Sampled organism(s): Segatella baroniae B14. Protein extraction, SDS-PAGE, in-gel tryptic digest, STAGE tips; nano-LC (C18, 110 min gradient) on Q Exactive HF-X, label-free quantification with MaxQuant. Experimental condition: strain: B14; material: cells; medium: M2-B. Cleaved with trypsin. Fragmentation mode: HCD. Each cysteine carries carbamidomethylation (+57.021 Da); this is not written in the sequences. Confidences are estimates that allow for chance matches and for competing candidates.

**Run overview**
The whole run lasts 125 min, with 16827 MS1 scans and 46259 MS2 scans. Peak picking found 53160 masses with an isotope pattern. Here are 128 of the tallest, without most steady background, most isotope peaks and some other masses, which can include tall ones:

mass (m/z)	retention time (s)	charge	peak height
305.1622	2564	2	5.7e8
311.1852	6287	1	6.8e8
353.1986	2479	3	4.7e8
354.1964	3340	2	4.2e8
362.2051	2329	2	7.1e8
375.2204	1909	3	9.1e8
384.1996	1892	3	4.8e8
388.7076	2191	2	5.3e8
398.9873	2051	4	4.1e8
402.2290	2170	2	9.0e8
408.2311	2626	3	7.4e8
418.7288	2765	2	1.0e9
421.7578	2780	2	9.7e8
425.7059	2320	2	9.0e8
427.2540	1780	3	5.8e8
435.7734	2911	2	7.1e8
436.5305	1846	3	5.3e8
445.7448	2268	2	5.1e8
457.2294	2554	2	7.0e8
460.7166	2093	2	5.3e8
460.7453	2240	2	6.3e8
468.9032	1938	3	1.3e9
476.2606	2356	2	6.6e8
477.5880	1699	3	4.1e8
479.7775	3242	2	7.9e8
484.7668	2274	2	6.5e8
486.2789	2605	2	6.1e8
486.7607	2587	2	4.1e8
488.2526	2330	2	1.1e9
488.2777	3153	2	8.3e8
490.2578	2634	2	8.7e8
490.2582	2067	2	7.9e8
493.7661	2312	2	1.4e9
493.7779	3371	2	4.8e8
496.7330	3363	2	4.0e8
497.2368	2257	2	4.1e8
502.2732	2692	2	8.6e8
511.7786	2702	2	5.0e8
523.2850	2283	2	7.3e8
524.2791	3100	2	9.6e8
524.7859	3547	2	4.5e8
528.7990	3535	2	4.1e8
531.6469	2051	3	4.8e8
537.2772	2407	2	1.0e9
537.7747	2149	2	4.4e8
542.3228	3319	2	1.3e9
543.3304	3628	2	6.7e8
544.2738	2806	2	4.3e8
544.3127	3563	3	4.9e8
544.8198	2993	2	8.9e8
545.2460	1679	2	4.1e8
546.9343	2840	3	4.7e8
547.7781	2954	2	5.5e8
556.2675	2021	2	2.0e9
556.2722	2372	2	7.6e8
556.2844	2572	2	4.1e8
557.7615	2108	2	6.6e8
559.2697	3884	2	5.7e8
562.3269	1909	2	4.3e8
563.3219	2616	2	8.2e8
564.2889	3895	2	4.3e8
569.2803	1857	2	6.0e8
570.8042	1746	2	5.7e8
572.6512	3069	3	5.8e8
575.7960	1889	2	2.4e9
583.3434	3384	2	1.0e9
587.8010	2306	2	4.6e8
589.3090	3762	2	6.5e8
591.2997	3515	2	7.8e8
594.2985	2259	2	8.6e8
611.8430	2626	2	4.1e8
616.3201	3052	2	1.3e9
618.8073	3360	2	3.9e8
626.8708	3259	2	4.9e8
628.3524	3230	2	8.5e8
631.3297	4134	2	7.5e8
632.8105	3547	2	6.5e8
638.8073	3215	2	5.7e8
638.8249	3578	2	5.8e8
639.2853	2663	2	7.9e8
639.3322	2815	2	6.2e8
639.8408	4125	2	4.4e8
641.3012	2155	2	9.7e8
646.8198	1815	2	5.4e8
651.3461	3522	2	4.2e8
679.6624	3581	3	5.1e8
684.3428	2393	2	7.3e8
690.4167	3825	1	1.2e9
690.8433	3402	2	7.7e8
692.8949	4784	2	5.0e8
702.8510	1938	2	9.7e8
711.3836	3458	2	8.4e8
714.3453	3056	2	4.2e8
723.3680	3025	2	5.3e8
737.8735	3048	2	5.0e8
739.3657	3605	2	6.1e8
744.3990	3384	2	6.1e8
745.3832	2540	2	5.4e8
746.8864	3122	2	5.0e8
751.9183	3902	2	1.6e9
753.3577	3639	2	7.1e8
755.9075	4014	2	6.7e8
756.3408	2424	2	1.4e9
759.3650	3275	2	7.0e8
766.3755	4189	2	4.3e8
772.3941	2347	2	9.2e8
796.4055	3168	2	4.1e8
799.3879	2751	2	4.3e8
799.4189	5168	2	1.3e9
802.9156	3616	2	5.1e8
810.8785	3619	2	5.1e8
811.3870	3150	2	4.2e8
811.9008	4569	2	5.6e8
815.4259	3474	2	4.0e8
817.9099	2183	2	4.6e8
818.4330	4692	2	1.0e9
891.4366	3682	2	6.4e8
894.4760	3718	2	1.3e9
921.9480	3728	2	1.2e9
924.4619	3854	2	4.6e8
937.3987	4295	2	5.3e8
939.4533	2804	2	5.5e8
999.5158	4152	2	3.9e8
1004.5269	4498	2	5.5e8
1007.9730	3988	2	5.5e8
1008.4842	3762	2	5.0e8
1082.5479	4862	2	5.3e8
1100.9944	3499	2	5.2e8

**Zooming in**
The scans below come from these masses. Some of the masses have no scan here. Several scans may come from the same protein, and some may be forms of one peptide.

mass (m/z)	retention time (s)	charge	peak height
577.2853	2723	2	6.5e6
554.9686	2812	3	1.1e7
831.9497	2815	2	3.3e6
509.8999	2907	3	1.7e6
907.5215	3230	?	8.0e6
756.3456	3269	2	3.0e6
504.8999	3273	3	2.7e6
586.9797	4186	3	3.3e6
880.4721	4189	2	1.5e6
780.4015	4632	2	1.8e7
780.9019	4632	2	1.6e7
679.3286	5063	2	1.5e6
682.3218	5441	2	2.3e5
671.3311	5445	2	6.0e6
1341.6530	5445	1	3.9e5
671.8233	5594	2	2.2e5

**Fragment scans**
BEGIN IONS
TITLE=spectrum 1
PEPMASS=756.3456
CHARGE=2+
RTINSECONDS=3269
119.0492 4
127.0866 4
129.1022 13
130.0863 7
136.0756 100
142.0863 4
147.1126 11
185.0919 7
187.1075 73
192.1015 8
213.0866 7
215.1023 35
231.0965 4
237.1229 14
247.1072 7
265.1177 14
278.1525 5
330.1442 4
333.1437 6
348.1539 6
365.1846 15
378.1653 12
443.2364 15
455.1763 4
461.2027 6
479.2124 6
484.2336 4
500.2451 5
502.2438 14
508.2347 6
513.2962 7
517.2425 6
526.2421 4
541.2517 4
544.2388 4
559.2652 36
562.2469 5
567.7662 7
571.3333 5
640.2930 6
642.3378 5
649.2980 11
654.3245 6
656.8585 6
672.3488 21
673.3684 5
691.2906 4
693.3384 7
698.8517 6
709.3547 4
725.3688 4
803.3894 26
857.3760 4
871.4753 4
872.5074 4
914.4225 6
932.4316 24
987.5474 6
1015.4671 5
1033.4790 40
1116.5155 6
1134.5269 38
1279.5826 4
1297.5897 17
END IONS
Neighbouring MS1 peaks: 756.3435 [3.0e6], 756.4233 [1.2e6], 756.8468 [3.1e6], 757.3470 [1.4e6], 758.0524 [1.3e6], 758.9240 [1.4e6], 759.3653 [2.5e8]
Interpretation: DVYTTEMLGHSMK
Estimated probability: 99%
Runners-up: none in contention
Protein: Gylcosyl hydrolase 115 C-terminal domain-containing protein (PBR_1604, D8DVJ8, Segatella baroniae)
Peak annotations: {"Imm-Y": 136.0756, "a2": 187.1075, "y9": 1033.4790, "y10": 1134.5269, "y5": 559.2652, "b2": 215.1023, "y7": 803.3894, "y8": 932.4316, "y6": 672.3488, "y11": 1297.5897, "y3": 365.1846, "int. YT": 265.1177, "int. YT-28": 237.1229, "y4": 502.2438, "y1-18": 129.1022, "b3": 378.1653, "y11(2+)": 649.2980, "y1": 147.1126, "y10(2+)": 567.7662, "y1-17": 130.0863, "int. TE-18": 213.0866, "int. YT-18": 247.1072, "y11-18(2+)": 640.2930, "b4": 479.2124, "y9(2+)": 517.2425, "y8-18": 914.4225, "y9-18(2+)": 508.2347, "y10-18": 1116.5155, "b4-18": 461.2027, "y9-18": 1015.4671, "b5-18": 562.2469, "y2": 278.1525, "b6-18": 691.2906, "y11-18": 1279.5826, "y5-18": 541.2517, "int. TE": 231.0965, "y4-18": 484.2336}

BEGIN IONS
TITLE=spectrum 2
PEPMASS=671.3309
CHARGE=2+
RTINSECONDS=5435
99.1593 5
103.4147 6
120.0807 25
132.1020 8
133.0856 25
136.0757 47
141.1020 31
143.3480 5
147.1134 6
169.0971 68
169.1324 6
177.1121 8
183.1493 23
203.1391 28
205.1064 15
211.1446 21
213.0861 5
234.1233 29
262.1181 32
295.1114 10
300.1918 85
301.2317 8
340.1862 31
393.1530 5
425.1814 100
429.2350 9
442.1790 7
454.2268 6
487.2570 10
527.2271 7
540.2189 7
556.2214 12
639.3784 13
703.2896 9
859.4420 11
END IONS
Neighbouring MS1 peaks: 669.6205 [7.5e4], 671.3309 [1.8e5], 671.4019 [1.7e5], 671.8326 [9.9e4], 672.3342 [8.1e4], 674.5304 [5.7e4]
Interpretation: NFYMFPIEPAI
Estimated probability: 99%
Runners-up: none in contention
Protein: Gylcosyl hydrolase 115 C-terminal domain-containing protein (PBR_1604, D8DVJ8, Segatella baroniae)
Peak annotations: {"b3": 425.1814, "y3": 300.1918, "int. PA": 169.0971, "Imm-Y": 136.0757, "b2": 262.1181, "int. PIE": 340.1862, "int. PA-28": 141.1020, "a2": 234.1233, "y2": 203.1391, "Imm-F": 120.0807, "int. PI-28": 183.1493, "int. PI": 211.1446, "y6": 639.3784, "b4": 556.2214, "int. YM": 295.1114, "int. FPIE": 487.2570, "b5": 703.2896, "y4": 429.2350, "y1": 132.1020, "int. FYM": 442.1790}

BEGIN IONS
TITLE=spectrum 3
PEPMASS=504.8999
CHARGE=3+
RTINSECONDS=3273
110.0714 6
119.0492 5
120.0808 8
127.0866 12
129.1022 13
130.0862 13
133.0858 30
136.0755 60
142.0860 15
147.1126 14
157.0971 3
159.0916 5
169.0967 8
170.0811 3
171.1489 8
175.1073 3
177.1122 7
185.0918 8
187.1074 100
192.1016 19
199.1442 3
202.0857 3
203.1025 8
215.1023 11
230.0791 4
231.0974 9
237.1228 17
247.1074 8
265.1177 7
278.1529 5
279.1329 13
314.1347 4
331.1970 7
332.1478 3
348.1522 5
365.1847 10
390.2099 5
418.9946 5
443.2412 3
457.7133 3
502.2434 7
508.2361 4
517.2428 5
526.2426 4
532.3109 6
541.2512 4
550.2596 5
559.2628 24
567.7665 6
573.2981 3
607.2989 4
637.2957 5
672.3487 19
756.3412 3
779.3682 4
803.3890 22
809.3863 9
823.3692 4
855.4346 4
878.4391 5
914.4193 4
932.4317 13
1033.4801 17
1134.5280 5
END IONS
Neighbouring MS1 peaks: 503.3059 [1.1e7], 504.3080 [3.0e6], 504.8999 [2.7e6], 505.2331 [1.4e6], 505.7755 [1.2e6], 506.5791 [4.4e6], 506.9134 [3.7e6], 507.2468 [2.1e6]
Interpretation: DVYTTEMLGHSMK isolated at M+1
Estimated probability: 99%
Runners-up: none in contention
Protein: Gylcosyl hydrolase 115 C-terminal domain-containing protein (PBR_1604, D8DVJ8, Segatella baroniae)
Peak annotations: {"a2": 187.1074, "Imm-Y": 136.0755, "y5": 559.2628, "y7": 803.3890, "y6": 672.3487, "y9": 1033.4801, "int. YT-28": 237.1228, "y1": 147.1126, "y1-17": 130.0862, "y8": 932.4317, "y1-18": 129.1022, "b2": 215.1023, "y3": 365.1847, "int. TE": 231.0974, "int. TT-18": 185.0918, "int. TT": 203.1025, "int. YT-18": 247.1074, "y4": 502.2434, "int. YT": 265.1177, "Imm-H": 110.0714, "y10(2+)": 567.7665, "y9(2+)": 517.2428, "y2": 278.1529, "y10": 1134.5280, "y9-18(2+)": 508.2361, "y5-18": 541.2512, "y8-18": 914.4193, "int. TT-28": 175.1073, "prec(2+)": 756.3412, "y8-18(2+)": 457.7133}

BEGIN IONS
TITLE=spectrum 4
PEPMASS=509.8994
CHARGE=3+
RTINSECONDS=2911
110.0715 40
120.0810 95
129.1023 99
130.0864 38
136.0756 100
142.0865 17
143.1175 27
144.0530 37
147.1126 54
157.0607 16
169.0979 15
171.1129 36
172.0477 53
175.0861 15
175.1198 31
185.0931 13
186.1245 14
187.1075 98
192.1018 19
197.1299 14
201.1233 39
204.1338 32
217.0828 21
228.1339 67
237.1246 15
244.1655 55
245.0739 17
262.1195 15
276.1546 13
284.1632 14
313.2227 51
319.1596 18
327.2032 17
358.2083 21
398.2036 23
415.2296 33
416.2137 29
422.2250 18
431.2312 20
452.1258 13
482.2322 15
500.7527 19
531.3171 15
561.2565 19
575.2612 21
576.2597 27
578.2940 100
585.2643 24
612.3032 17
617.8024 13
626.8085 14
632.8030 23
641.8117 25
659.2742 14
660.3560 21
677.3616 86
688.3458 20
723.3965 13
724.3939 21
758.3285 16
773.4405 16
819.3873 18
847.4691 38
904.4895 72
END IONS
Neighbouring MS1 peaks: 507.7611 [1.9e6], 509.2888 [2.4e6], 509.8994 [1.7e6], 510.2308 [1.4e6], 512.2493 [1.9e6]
Compared with scan 1, the neutral mass is about 16.00 Da heavier. Recurring here: scan 1's y1. Shifted by that mass: that scan's y5 to 575.2612, y6 to 688.3458, y7 to 819.3873.
Interpretation: DVYTTEMLGHSM[+15.9949]K
Estimated probability: 90%
Runners-up: none in contention
Protein: Gylcosyl hydrolase 115 C-terminal domain-containing protein (PBR_1604, D8DVJ8, Segatella baroniae)
Peak annotations: {"Imm-Y": 136.0756, "y1-18": 129.1023, "a2": 187.1075, "y1": 147.1126, "Imm-H": 110.0715, "y1-17": 130.0864, "y5": 575.2612, "y6": 688.3458, "y7": 819.3873}
Probably mixed in: LGGLVYGNPK (2+), giving b2 171.1129, b3 228.1339, y2 244.1655, y3 358.2083, y4 415.2296, y5 578.2940, y6 677.3616, y8 847.4691, y9 904.4895

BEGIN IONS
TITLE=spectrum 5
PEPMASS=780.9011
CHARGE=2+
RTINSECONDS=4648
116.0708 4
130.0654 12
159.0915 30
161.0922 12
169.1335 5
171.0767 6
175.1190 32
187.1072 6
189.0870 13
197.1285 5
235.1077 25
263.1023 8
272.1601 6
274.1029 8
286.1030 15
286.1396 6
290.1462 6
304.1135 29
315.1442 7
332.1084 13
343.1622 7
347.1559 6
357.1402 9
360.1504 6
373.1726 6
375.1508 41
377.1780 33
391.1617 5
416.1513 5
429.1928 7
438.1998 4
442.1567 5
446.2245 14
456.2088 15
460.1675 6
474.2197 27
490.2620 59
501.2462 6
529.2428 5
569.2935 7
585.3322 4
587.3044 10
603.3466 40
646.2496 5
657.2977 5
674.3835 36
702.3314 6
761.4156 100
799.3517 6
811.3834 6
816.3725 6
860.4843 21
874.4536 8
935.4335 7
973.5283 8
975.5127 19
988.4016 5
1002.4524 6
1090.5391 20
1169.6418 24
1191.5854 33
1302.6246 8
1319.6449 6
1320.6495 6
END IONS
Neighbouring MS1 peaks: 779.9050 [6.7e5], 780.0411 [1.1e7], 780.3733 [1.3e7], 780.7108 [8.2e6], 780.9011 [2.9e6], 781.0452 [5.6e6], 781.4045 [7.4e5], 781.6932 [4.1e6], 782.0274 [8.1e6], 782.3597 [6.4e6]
Interpretation: DFQPVVDEAEALVK isolated at M+1
Estimated probability: 45%
Runners-up: something else - 55%
Protein: Phosphoserine aminotransferase (serC, D8DWG2, Segatella baroniae), if the peptide is right
Peak annotations: {"a2": 235.1077, "y11": 1169.6418, "y9": 973.5283, "b2": 263.1023, "y8": 874.4536, "b3": 391.1617, "y11(2+)": 585.3322}

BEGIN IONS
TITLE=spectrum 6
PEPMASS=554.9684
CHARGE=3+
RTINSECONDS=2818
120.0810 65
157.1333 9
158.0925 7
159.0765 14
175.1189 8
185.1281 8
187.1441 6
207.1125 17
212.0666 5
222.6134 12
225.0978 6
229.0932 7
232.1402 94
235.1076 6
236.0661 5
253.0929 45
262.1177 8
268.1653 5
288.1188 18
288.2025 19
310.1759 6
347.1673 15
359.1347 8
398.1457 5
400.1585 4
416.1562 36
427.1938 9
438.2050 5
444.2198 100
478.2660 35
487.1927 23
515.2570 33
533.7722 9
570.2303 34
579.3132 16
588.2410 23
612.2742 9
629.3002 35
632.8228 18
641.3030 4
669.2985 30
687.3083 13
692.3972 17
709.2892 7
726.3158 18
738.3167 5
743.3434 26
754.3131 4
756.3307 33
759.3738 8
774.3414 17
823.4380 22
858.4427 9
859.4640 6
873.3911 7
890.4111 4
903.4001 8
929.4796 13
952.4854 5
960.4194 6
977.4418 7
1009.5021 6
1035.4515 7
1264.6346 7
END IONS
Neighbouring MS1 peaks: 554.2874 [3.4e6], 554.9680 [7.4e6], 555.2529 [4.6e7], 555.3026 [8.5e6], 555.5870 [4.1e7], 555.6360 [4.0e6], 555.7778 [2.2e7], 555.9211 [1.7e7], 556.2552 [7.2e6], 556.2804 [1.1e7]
Interpretation: IATIPTHAVNQNDIR
Estimated probability: 90%
Runners-up: none in contention
Protein: Gylcosyl hydrolase 115 C-terminal domain-containing protein (PBR_1604, D8DVJ8, Segatella baroniae)
Peak annotations: {"y2": 288.2025, "y11(2+)": 632.8228, "y8": 929.4796, "a2": 157.1333, "y7": 858.4427, "y9(2+)": 533.7722, "y1": 175.1189, "y6": 759.3738, "b2": 185.1281, "y1-17": 158.0925, "y11": 1264.6346, "b3-18": 268.1653}

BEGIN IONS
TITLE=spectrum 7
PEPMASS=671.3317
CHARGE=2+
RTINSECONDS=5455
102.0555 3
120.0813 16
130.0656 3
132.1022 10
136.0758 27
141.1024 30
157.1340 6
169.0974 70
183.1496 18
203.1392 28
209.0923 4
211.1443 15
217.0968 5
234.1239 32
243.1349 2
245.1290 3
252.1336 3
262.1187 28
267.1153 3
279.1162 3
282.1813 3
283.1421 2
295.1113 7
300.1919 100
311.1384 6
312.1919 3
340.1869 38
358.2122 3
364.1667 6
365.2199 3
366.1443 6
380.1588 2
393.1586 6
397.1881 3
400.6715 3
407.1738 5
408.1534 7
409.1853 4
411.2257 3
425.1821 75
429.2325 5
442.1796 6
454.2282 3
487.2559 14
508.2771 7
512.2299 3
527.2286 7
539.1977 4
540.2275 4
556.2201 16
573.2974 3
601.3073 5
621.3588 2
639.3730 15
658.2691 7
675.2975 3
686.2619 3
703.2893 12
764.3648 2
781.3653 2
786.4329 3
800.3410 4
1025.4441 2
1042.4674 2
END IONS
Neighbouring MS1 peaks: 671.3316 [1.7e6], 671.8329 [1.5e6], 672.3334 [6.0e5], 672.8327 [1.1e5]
Same precursor as scan 2 and at about the same time. Shared peaks include that scan's b3, b4, b5, y1, y2, y3, y4 and y6.
Interpretation: NFYMFPIEPAI
Estimated probability: 99%
Runners-up: none in contention
Protein: Gylcosyl hydrolase 115 C-terminal domain-containing protein (PBR_1604, D8DVJ8, Segatella baroniae)
Peak annotations: {"y3": 300.1919, "b3": 425.1821, "int. PA": 169.0974, "int. PIE": 340.1869, "a2": 234.1239, "int. PA-28": 141.1024, "y2": 203.1392, "b2": 262.1187, "Imm-Y": 136.0758, "int. PI-28": 183.1496, "b4": 556.2201, "Imm-F": 120.0813, "y6": 639.3730, "int. PI": 211.1443, "int. FPIE": 487.2559, "b5": 703.2893, "y1": 132.1022, "int. YM": 295.1113, "int. PIEPA": 508.2771, "b3-17": 408.1534, "int. FYM": 442.1796, "int. FY": 311.1384, "y4": 429.2325, "b3-18": 407.1738, "b6": 800.3410, "b4-17": 539.1977, "b5-17": 686.2619, "y7": 786.4329, "a3": 397.1881, "int. YM-28": 267.1153, "y4-18": 411.2257, "Imm-E": 102.0555, "int. FP": 245.1290, "y3-18": 282.1813, "int. FPI": 358.2122, "a5": 675.2975, "int. MF": 279.1162, "b8": 1042.4674, "b8-17": 1025.4441, "int. IE": 243.1349, "int. FY-28": 283.1421, "y6-18": 621.3588}

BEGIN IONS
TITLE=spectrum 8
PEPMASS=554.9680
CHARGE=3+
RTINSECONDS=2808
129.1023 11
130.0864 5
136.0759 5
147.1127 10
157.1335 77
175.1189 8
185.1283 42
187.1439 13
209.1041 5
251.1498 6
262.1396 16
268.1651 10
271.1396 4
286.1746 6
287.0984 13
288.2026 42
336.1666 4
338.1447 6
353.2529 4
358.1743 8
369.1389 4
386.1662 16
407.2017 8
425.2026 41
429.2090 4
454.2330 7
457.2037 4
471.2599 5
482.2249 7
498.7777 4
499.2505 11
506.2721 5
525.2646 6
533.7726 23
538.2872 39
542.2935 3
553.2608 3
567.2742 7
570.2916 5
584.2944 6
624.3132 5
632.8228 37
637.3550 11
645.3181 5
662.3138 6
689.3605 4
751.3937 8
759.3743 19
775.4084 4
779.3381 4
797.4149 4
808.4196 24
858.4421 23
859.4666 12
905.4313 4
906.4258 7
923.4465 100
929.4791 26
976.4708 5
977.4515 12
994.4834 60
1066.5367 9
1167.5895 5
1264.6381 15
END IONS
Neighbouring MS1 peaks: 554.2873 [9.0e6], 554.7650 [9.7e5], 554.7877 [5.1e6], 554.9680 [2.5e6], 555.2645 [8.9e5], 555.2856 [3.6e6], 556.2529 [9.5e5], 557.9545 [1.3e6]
Same precursor as scan 6 and at about the same time. Recurring here: that scan's y1, y2, y6, y7, y8, y9(2+), y11 and y11(2+).
Interpretation: IATIPTHAVNQNDIR
Estimated probability: 99%
Runners-up: none in contention
Protein: Gylcosyl hydrolase 115 C-terminal domain-containing protein (PBR_1604, D8DVJ8, Segatella baroniae)
Peak annotations: {"a2": 157.1335, "y2": 288.2026, "b2": 185.1283, "y11(2+)": 632.8228, "y8": 929.4791, "y9(2+)": 533.7726, "y7": 858.4421, "y6": 759.3743, "y11": 1264.6381, "b3-18": 268.1651, "y9": 1066.5367, "int. PTHA": 407.2017, "y1": 175.1189, "y9-17(2+)": 525.2646, "b3": 286.1746, "y10(2+)": 584.2944, "int. HA": 209.1041, "int. PTHAV": 506.2721, "y11-17(2+)": 624.3132, "y10": 1167.5895, "y12(2+)": 689.3605, "y14(2+)": 775.4084, "int. PTH": 336.1666}

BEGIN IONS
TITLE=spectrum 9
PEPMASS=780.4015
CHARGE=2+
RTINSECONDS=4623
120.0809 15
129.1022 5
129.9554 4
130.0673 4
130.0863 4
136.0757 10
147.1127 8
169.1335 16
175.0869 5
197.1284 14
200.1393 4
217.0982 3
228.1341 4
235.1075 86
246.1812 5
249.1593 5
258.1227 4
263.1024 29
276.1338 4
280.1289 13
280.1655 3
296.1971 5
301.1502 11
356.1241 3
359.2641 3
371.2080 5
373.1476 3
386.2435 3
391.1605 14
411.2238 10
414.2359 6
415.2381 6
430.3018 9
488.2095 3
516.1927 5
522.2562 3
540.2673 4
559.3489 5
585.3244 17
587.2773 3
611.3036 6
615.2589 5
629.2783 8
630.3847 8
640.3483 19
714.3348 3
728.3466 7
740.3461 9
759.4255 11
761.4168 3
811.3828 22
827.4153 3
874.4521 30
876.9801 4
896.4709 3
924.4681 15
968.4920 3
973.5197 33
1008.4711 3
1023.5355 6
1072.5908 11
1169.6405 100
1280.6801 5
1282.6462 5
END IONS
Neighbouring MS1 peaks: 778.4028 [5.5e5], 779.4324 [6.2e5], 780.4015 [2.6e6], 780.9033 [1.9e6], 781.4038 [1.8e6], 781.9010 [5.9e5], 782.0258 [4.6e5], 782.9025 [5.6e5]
Interpretation: DFQPVVDEAEALVK
Estimated probability: 99%
Runners-up: none in contention
Protein: Phosphoserine aminotransferase (serC, D8DWG2, Segatella baroniae)
Peak annotations: {"y11": 1169.6405, "a2": 235.1075, "y9": 973.5197, "y8": 874.4521, "b2": 263.1024, "y12-18(2+)": 640.3483, "y11(2+)": 585.3244, "int. PV-28": 169.1335, "Imm-F": 120.0809, "b3": 391.1605, "int. PV": 197.1284, "y7": 759.4255, "y10": 1072.5908, "int. PVVD": 411.2238, "y4": 430.3018, "y1": 147.1127, "y6": 630.3847, "int. PVVDEA": 611.3036, "y7-18(2+)": 371.2080, "y1-18": 129.1022, "int. PVV": 296.1971, "y2": 246.1812, "y5": 559.3489, "y12-17": 1280.6801, "int. FQ": 276.1338, "y1-17": 130.0863, "int. PVVDE": 540.2673, "y3": 359.2641, "b4": 488.2095, "b3-18": 373.1476, "b5": 587.2773}

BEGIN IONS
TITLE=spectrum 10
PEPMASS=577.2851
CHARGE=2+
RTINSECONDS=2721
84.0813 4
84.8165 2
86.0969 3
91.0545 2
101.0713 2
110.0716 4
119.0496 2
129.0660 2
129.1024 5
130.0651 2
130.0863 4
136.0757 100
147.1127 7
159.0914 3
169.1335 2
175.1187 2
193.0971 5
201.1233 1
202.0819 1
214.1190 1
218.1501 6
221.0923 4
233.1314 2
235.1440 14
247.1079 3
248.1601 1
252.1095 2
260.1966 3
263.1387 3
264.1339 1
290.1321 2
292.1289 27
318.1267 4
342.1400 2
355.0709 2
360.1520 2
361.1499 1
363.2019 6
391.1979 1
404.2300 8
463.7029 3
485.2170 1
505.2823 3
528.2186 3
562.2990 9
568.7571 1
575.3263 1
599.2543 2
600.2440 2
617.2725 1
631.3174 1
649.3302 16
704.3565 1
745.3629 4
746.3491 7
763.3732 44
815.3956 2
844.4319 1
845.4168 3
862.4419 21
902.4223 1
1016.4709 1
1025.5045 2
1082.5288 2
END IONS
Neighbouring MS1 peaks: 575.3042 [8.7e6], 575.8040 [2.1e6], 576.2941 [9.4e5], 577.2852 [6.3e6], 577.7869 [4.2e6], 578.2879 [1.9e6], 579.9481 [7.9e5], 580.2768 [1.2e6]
Interpretation: AGYVNSGTWAK
Estimated probability: 99%
Runners-up: none in contention
Protein: Phosphoserine aminotransferase (serC, D8DWG2, Segatella baroniae)
Peak annotations: {"Imm-Y": 136.0757, "y7": 763.3732, "b3": 292.1289, "y8": 862.4419, "y6": 649.3302, "int. YV-28": 235.1440, "y5": 562.2990, "y3": 404.2300, "y1": 147.1127, "y7-17": 746.3491, "y2": 218.1501, "a4": 363.2019, "y1-18": 129.1024, "int. GY-28": 193.0971, "Imm-K-17": 84.0813, "y1-17": 130.0863, "y7-18": 745.3629, "int. GY": 221.0923, "Imm-W": 159.0914, "int. YV": 263.1387, "y8-17": 845.4168, "y4": 505.2823, "b2": 129.0660, "int. NSGT": 360.1520, "a2": 101.0713, "y9": 1025.5045, "y10": 1082.5288, "y2-17": 201.1233, "int. NS": 202.0819, "y8-18": 844.4319, "int. VN": 214.1190, "b4": 391.1979, "a3": 264.1339, "y6-18": 631.3174}

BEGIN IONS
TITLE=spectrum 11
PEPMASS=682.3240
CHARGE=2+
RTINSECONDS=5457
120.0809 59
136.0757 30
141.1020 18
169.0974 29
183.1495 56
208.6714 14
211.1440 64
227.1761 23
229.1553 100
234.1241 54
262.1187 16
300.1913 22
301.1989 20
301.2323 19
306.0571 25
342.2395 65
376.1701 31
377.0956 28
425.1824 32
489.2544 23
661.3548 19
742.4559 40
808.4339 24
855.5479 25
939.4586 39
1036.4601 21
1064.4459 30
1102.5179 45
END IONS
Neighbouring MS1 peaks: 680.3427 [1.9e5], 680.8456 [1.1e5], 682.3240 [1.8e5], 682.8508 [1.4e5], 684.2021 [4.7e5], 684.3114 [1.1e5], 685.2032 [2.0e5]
Relative to scan 7, this peptide measures about 21.98 Da heavier. The peaks in common include scan 7's b2, b3 and y3. Shifted by that mass: that scan's b8 to 1064.4459, y6 to 661.3548, y7 to 808.4339.
Interpretation: NFYMFPIEPAI with a sodium ion in place of a proton (+21.982 Da); the site is not settled
Estimated probability: 85%
Runners-up: something else - 15%
Protein: Gylcosyl hydrolase 115 C-terminal domain-containing protein (PBR_1604, D8DVJ8, Segatella baroniae)
Peak annotations: {"Imm-F": 120.0809, "a2": 234.1241, "y9": 1102.5179, "y8": 939.4586, "b3": 425.1824, "int. MFP": 376.1701, "Imm-Y": 136.0757, "b8": 1064.4459, "y7": 808.4339, "int. MFPI": 489.2544, "y3": 300.1913, "a8": 1036.4601, "y6": 661.3548, "b2": 262.1187}

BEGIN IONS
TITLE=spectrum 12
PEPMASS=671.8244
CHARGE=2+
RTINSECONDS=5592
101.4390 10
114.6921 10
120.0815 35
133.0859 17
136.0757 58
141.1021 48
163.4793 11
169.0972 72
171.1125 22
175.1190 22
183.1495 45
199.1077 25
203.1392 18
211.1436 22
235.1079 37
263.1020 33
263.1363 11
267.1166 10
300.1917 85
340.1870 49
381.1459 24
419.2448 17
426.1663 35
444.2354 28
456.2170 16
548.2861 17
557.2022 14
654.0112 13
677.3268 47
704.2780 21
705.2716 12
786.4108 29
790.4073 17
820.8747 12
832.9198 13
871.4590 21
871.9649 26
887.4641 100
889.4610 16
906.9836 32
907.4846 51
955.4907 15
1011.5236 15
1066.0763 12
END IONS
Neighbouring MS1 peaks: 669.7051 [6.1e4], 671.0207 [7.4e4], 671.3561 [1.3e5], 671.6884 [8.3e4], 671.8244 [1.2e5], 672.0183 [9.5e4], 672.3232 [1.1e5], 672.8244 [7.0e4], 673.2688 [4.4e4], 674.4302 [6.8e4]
Against scan 7, this peptide measures about 0.99 Da heavier. Shared peaks include that scan's y2 and y3. Moved by the same mass: scan 7's b2 to 263.1020, b3 to 426.1663, b4 to 557.2022, b5 to 704.2780.
Interpretation: N[+0.9840]FYMFPIEPAI
Estimated probability: 95%
Runners-up: none in contention
Protein: Gylcosyl hydrolase 115 C-terminal domain-containing protein (PBR_1604, D8DVJ8, Segatella baroniae)
Peak annotations: {"y3": 300.1917, "Imm-Y": 136.0757, "int. PIE": 340.1870, "a2": 235.1079, "b3": 426.1663, "Imm-F": 120.0815, "b2": 263.1020, "b5": 704.2780, "y2": 203.1392, "b4": 557.2022}

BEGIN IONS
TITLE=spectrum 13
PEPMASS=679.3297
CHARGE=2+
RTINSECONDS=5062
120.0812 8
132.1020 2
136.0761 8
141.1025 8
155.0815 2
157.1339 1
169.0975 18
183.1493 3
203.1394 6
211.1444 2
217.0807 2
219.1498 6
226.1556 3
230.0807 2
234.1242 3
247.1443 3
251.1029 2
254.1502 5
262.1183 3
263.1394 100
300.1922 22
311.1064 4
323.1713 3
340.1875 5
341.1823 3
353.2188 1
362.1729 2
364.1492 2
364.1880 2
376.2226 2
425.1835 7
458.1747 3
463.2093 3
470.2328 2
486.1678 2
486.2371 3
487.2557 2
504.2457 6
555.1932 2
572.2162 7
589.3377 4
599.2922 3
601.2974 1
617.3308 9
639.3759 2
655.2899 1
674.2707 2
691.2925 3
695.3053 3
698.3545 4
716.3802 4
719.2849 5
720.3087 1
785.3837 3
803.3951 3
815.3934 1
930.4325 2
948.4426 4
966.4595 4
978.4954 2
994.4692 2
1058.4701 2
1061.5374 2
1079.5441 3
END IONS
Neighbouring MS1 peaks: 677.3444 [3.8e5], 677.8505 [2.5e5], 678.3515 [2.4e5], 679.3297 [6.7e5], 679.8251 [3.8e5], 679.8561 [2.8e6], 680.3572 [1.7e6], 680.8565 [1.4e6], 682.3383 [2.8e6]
Relative to scan 7, this peptide measures about 16.00 Da heavier. Recurring here: scan 7's b2, b3, y1, y2, y3 and y6. Moved by the same mass: that scan's b4 to 572.2162, b5 to 719.2849, b8 to 1058.4701.
Interpretation: NFYM[+15.9949]FPIEPAI
Estimated probability: 99%
Runners-up: none in contention
Protein: Gylcosyl hydrolase 115 C-terminal domain-containing protein (PBR_1604, D8DVJ8, Segatella baroniae)
Peak annotations: {"y3": 300.1922, "Imm-Y": 136.0761, "Imm-F": 120.0812, "b4": 572.2162, "b3": 425.1835, "y2": 203.1394, "int. PIE": 340.1875, "b5": 719.2849, "a2": 234.1242, "int. FYM[+15.9949]": 458.1747, "b2": 262.1183, "a5": 691.2925, "y1": 132.1020, "int. FPIE": 487.2557, "b8": 1058.4701, "b4-17": 555.1932, "b8-64": 994.4692, "y6": 639.3759, "b5-64": 655.2899}

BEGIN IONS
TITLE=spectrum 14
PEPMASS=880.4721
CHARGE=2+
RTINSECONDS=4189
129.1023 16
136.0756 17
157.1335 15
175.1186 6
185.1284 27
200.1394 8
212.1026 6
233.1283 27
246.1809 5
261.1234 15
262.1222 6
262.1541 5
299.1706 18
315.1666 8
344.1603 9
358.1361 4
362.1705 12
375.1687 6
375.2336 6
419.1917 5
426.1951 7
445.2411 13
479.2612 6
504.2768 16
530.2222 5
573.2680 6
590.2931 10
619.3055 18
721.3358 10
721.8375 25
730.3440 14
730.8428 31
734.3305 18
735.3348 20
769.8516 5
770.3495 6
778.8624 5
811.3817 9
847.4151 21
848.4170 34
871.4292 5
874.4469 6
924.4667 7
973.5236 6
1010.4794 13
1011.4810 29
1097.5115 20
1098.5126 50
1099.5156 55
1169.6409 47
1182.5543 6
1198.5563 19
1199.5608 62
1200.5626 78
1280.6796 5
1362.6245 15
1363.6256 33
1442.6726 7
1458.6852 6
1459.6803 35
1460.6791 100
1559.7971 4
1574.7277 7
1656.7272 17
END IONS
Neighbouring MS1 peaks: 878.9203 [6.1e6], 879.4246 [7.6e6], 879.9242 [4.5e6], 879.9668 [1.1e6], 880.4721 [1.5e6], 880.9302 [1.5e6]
Interpretation: AKDFQPVVDEAEALVK isolated at M+1
Estimated probability: 85%
Runners-up: something else - 15%
Protein: Phosphoserine aminotransferase (serC, D8DWG2, Segatella baroniae)
Peak annotations: {"y11": 1169.6409, "y1-18": 129.1023, "b5": 590.2931, "b2": 200.1394, "b3": 315.1666, "y8": 874.4469, "b5-17": 573.2680, "y9": 973.5236, "y12-17": 1280.6796, "y2": 246.1809, "y14": 1559.7971}

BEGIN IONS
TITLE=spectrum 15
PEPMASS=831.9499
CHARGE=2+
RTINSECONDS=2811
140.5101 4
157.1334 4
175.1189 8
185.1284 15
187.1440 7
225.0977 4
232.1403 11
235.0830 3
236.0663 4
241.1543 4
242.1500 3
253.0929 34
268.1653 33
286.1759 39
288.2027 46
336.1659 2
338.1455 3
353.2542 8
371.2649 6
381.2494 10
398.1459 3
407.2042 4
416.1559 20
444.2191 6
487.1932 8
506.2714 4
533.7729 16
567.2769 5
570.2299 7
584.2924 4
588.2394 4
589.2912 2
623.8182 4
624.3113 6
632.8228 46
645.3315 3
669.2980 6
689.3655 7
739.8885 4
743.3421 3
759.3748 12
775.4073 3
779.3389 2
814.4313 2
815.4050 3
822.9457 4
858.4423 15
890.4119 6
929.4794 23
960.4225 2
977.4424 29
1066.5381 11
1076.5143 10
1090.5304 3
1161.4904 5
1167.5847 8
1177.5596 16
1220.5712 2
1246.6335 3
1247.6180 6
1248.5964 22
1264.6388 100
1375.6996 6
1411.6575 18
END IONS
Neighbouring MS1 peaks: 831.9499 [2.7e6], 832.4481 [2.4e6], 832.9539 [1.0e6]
Same neutral mass as scan 6, at another charge and at about the same time. Recurring here: scan 6's y1, y2, y6, y7, y8, y9(2+), y11 and y11(2+).
Interpretation: IATIPTHAVNQNDIR
Estimated probability: 99%
Runners-up: none in contention
Protein: Gylcosyl hydrolase 115 C-terminal domain-containing protein (PBR_1604, D8DVJ8, Segatella baroniae)
Peak annotations: {"y11": 1264.6388, "y11(2+)": 632.8228, "y2": 288.2027, "b3": 286.1759, "b3-18": 268.1653, "y8": 929.4794, "y9(2+)": 533.7729, "y7": 858.4423, "b2": 185.1284, "y6": 759.3748, "y9": 1066.5381, "b4-18": 381.2494, "y1": 175.1189, "y10": 1167.5847, "y12(2+)": 689.3655, "b13": 1375.6996, "y11-17(2+)": 624.3113, "y11-17": 1247.6180, "prec-18(2+)": 822.9457, "y10(2+)": 584.2924, "int. PTHA": 407.2042, "a2": 157.1334, "int. PTHAV": 506.2714, "y13(2+)": 739.8885, "y11-18(2+)": 623.8182, "y14(2+)": 775.4073, "y11-18": 1246.6335, "y5": 645.3315, "int. PTH": 336.1659}
Probably mixed in: DHYATVSFNNAPDGR (2+), giving y2 232.1403, b2 253.0929, b3 416.1559, y4 444.2191, b4 487.1932, b5 588.2394, y7 743.3421, y8 890.4119, y9 977.4424, y10 1076.5143, y11 1177.5596, y12 1248.5964, y13 1411.6575

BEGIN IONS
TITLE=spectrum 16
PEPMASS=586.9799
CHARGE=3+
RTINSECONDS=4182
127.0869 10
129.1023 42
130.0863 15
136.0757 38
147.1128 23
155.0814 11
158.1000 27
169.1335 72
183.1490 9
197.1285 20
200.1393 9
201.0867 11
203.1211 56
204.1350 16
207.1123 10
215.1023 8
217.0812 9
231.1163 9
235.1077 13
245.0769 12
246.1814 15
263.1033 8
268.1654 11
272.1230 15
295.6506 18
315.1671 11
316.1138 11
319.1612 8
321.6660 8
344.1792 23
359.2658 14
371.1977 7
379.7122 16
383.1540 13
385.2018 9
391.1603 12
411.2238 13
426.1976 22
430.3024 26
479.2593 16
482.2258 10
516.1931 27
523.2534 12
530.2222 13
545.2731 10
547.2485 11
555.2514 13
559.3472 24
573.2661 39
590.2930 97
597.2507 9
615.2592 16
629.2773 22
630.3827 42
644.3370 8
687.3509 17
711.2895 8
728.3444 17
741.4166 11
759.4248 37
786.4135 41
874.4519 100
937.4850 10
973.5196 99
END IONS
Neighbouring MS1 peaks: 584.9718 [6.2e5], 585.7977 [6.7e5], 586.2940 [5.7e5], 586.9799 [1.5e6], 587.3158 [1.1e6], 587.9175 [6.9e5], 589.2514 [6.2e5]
Relative to scan 9, this peptide measures about 199.13 Da heavier. Shared peaks include that scan's y2, y3, y4, y5, y6, y7, y8 and y9. Shifted by that mass: scan 9's b3 to 590.2930 (b5 here), b4 to 687.3509 (b6 here), b5 to 786.4135 (b7 here).
Interpretation: AKDFQPVVDEAEALVK
Estimated probability: 99%
Runners-up: none in contention
Protein: Phosphoserine aminotransferase (serC, D8DWG2, Segatella baroniae)
Peak annotations: {"y8": 874.4519, "y9": 973.5196, "b5": 590.2930, "int. PV-28": 169.1335, "y1-18": 129.1023, "y6": 630.3827, "b7": 786.4135, "b5-17": 573.2661, "y7": 759.4248, "y4": 430.3024, "y5": 559.3472, "y1": 147.1128, "b6(2+)": 344.1792, "int. PV": 197.1285, "b5(2+)": 295.6506, "b6": 687.3509, "int. AEA": 272.1230, "y2": 246.1814, "y1-17": 130.0863, "y3": 359.2658, "int. DF-28": 235.1077, "int. PVVD": 411.2238, "int. DE": 245.0769, "int. DFQ": 391.1603, "y7-18": 741.4166, "int. DEA": 316.1138, "b3": 315.1671, "int. EA": 201.0867, "int. DE-28": 217.0812, "b2": 200.1393, "b7-17(2+)": 385.2018, "int. DF": 263.1033, "int. VD": 215.1023}

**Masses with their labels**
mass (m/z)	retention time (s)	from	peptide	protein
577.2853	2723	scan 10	AGYVNSGTWAK	serC
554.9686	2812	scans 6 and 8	IATIPTHAVNQNDIR	Gylcosyl hydrolase 115 C-terminal domain-containing protein (D8DVJ8)
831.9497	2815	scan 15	IATIPTHAVNQNDIR	Gylcosyl hydrolase 115 C-terminal domain-containing protein (D8DVJ8)
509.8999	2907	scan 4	DVYTTEMLGHSM[+15.9949]K	Gylcosyl hydrolase 115 C-terminal domain-containing protein (D8DVJ8)
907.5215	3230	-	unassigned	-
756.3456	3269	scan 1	DVYTTEMLGHSMK	Gylcosyl hydrolase 115 C-terminal domain-containing protein (D8DVJ8)
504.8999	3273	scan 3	DVYTTEMLGHSMK isolated at M+1	Gylcosyl hydrolase 115 C-terminal domain-containing protein (D8DVJ8)
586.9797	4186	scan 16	AKDFQPVVDEAEALVK	serC
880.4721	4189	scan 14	AKDFQPVVDEAEALVK isolated at M+1	serC
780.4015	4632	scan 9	DFQPVVDEAEALVK	serC
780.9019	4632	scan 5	DFQPVVDEAEALVK isolated at M+1 (only a guess)	serC, if the peptide is right
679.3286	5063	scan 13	NFYM[+15.9949]FPIEPAI	Gylcosyl hydrolase 115 C-terminal domain-containing protein (D8DVJ8)
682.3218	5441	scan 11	NFYMFPIEPAI + a sodium ion in place of a proton (+21.982 Da) (site open)	Gylcosyl hydrolase 115 C-terminal domain-containing protein (D8DVJ8)
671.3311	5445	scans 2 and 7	NFYMFPIEPAI	Gylcosyl hydrolase 115 C-terminal domain-containing protein (D8DVJ8)
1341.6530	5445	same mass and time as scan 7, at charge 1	NFYMFPIEPAI	Gylcosyl hydrolase 115 C-terminal domain-containing protein (D8DVJ8)
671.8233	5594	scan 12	N[+0.9840]FYMFPIEPAI	Gylcosyl hydrolase 115 C-terminal domain-containing protein (D8DVJ8)

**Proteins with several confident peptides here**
- Scans 1, 2, 3, 4, 6, 7, 8, 11, 12, 13 and 15: 3 peptides of Gylcosyl hydrolase 115 C-terminal domain-containing protein (PBR_1604, D8DVJ8, Segatella baroniae). These scans cover residues 702-714, 740-754 and 825-835 of its 835 residues.
- Scans 9, 10, 14 and 16: 3 peptides of Phosphoserine aminotransferase (serC, D8DWG2, Segatella baroniae). These scans cover residues 42-57 and 91-101 of its 355 residues. Scan 5 may belong here too.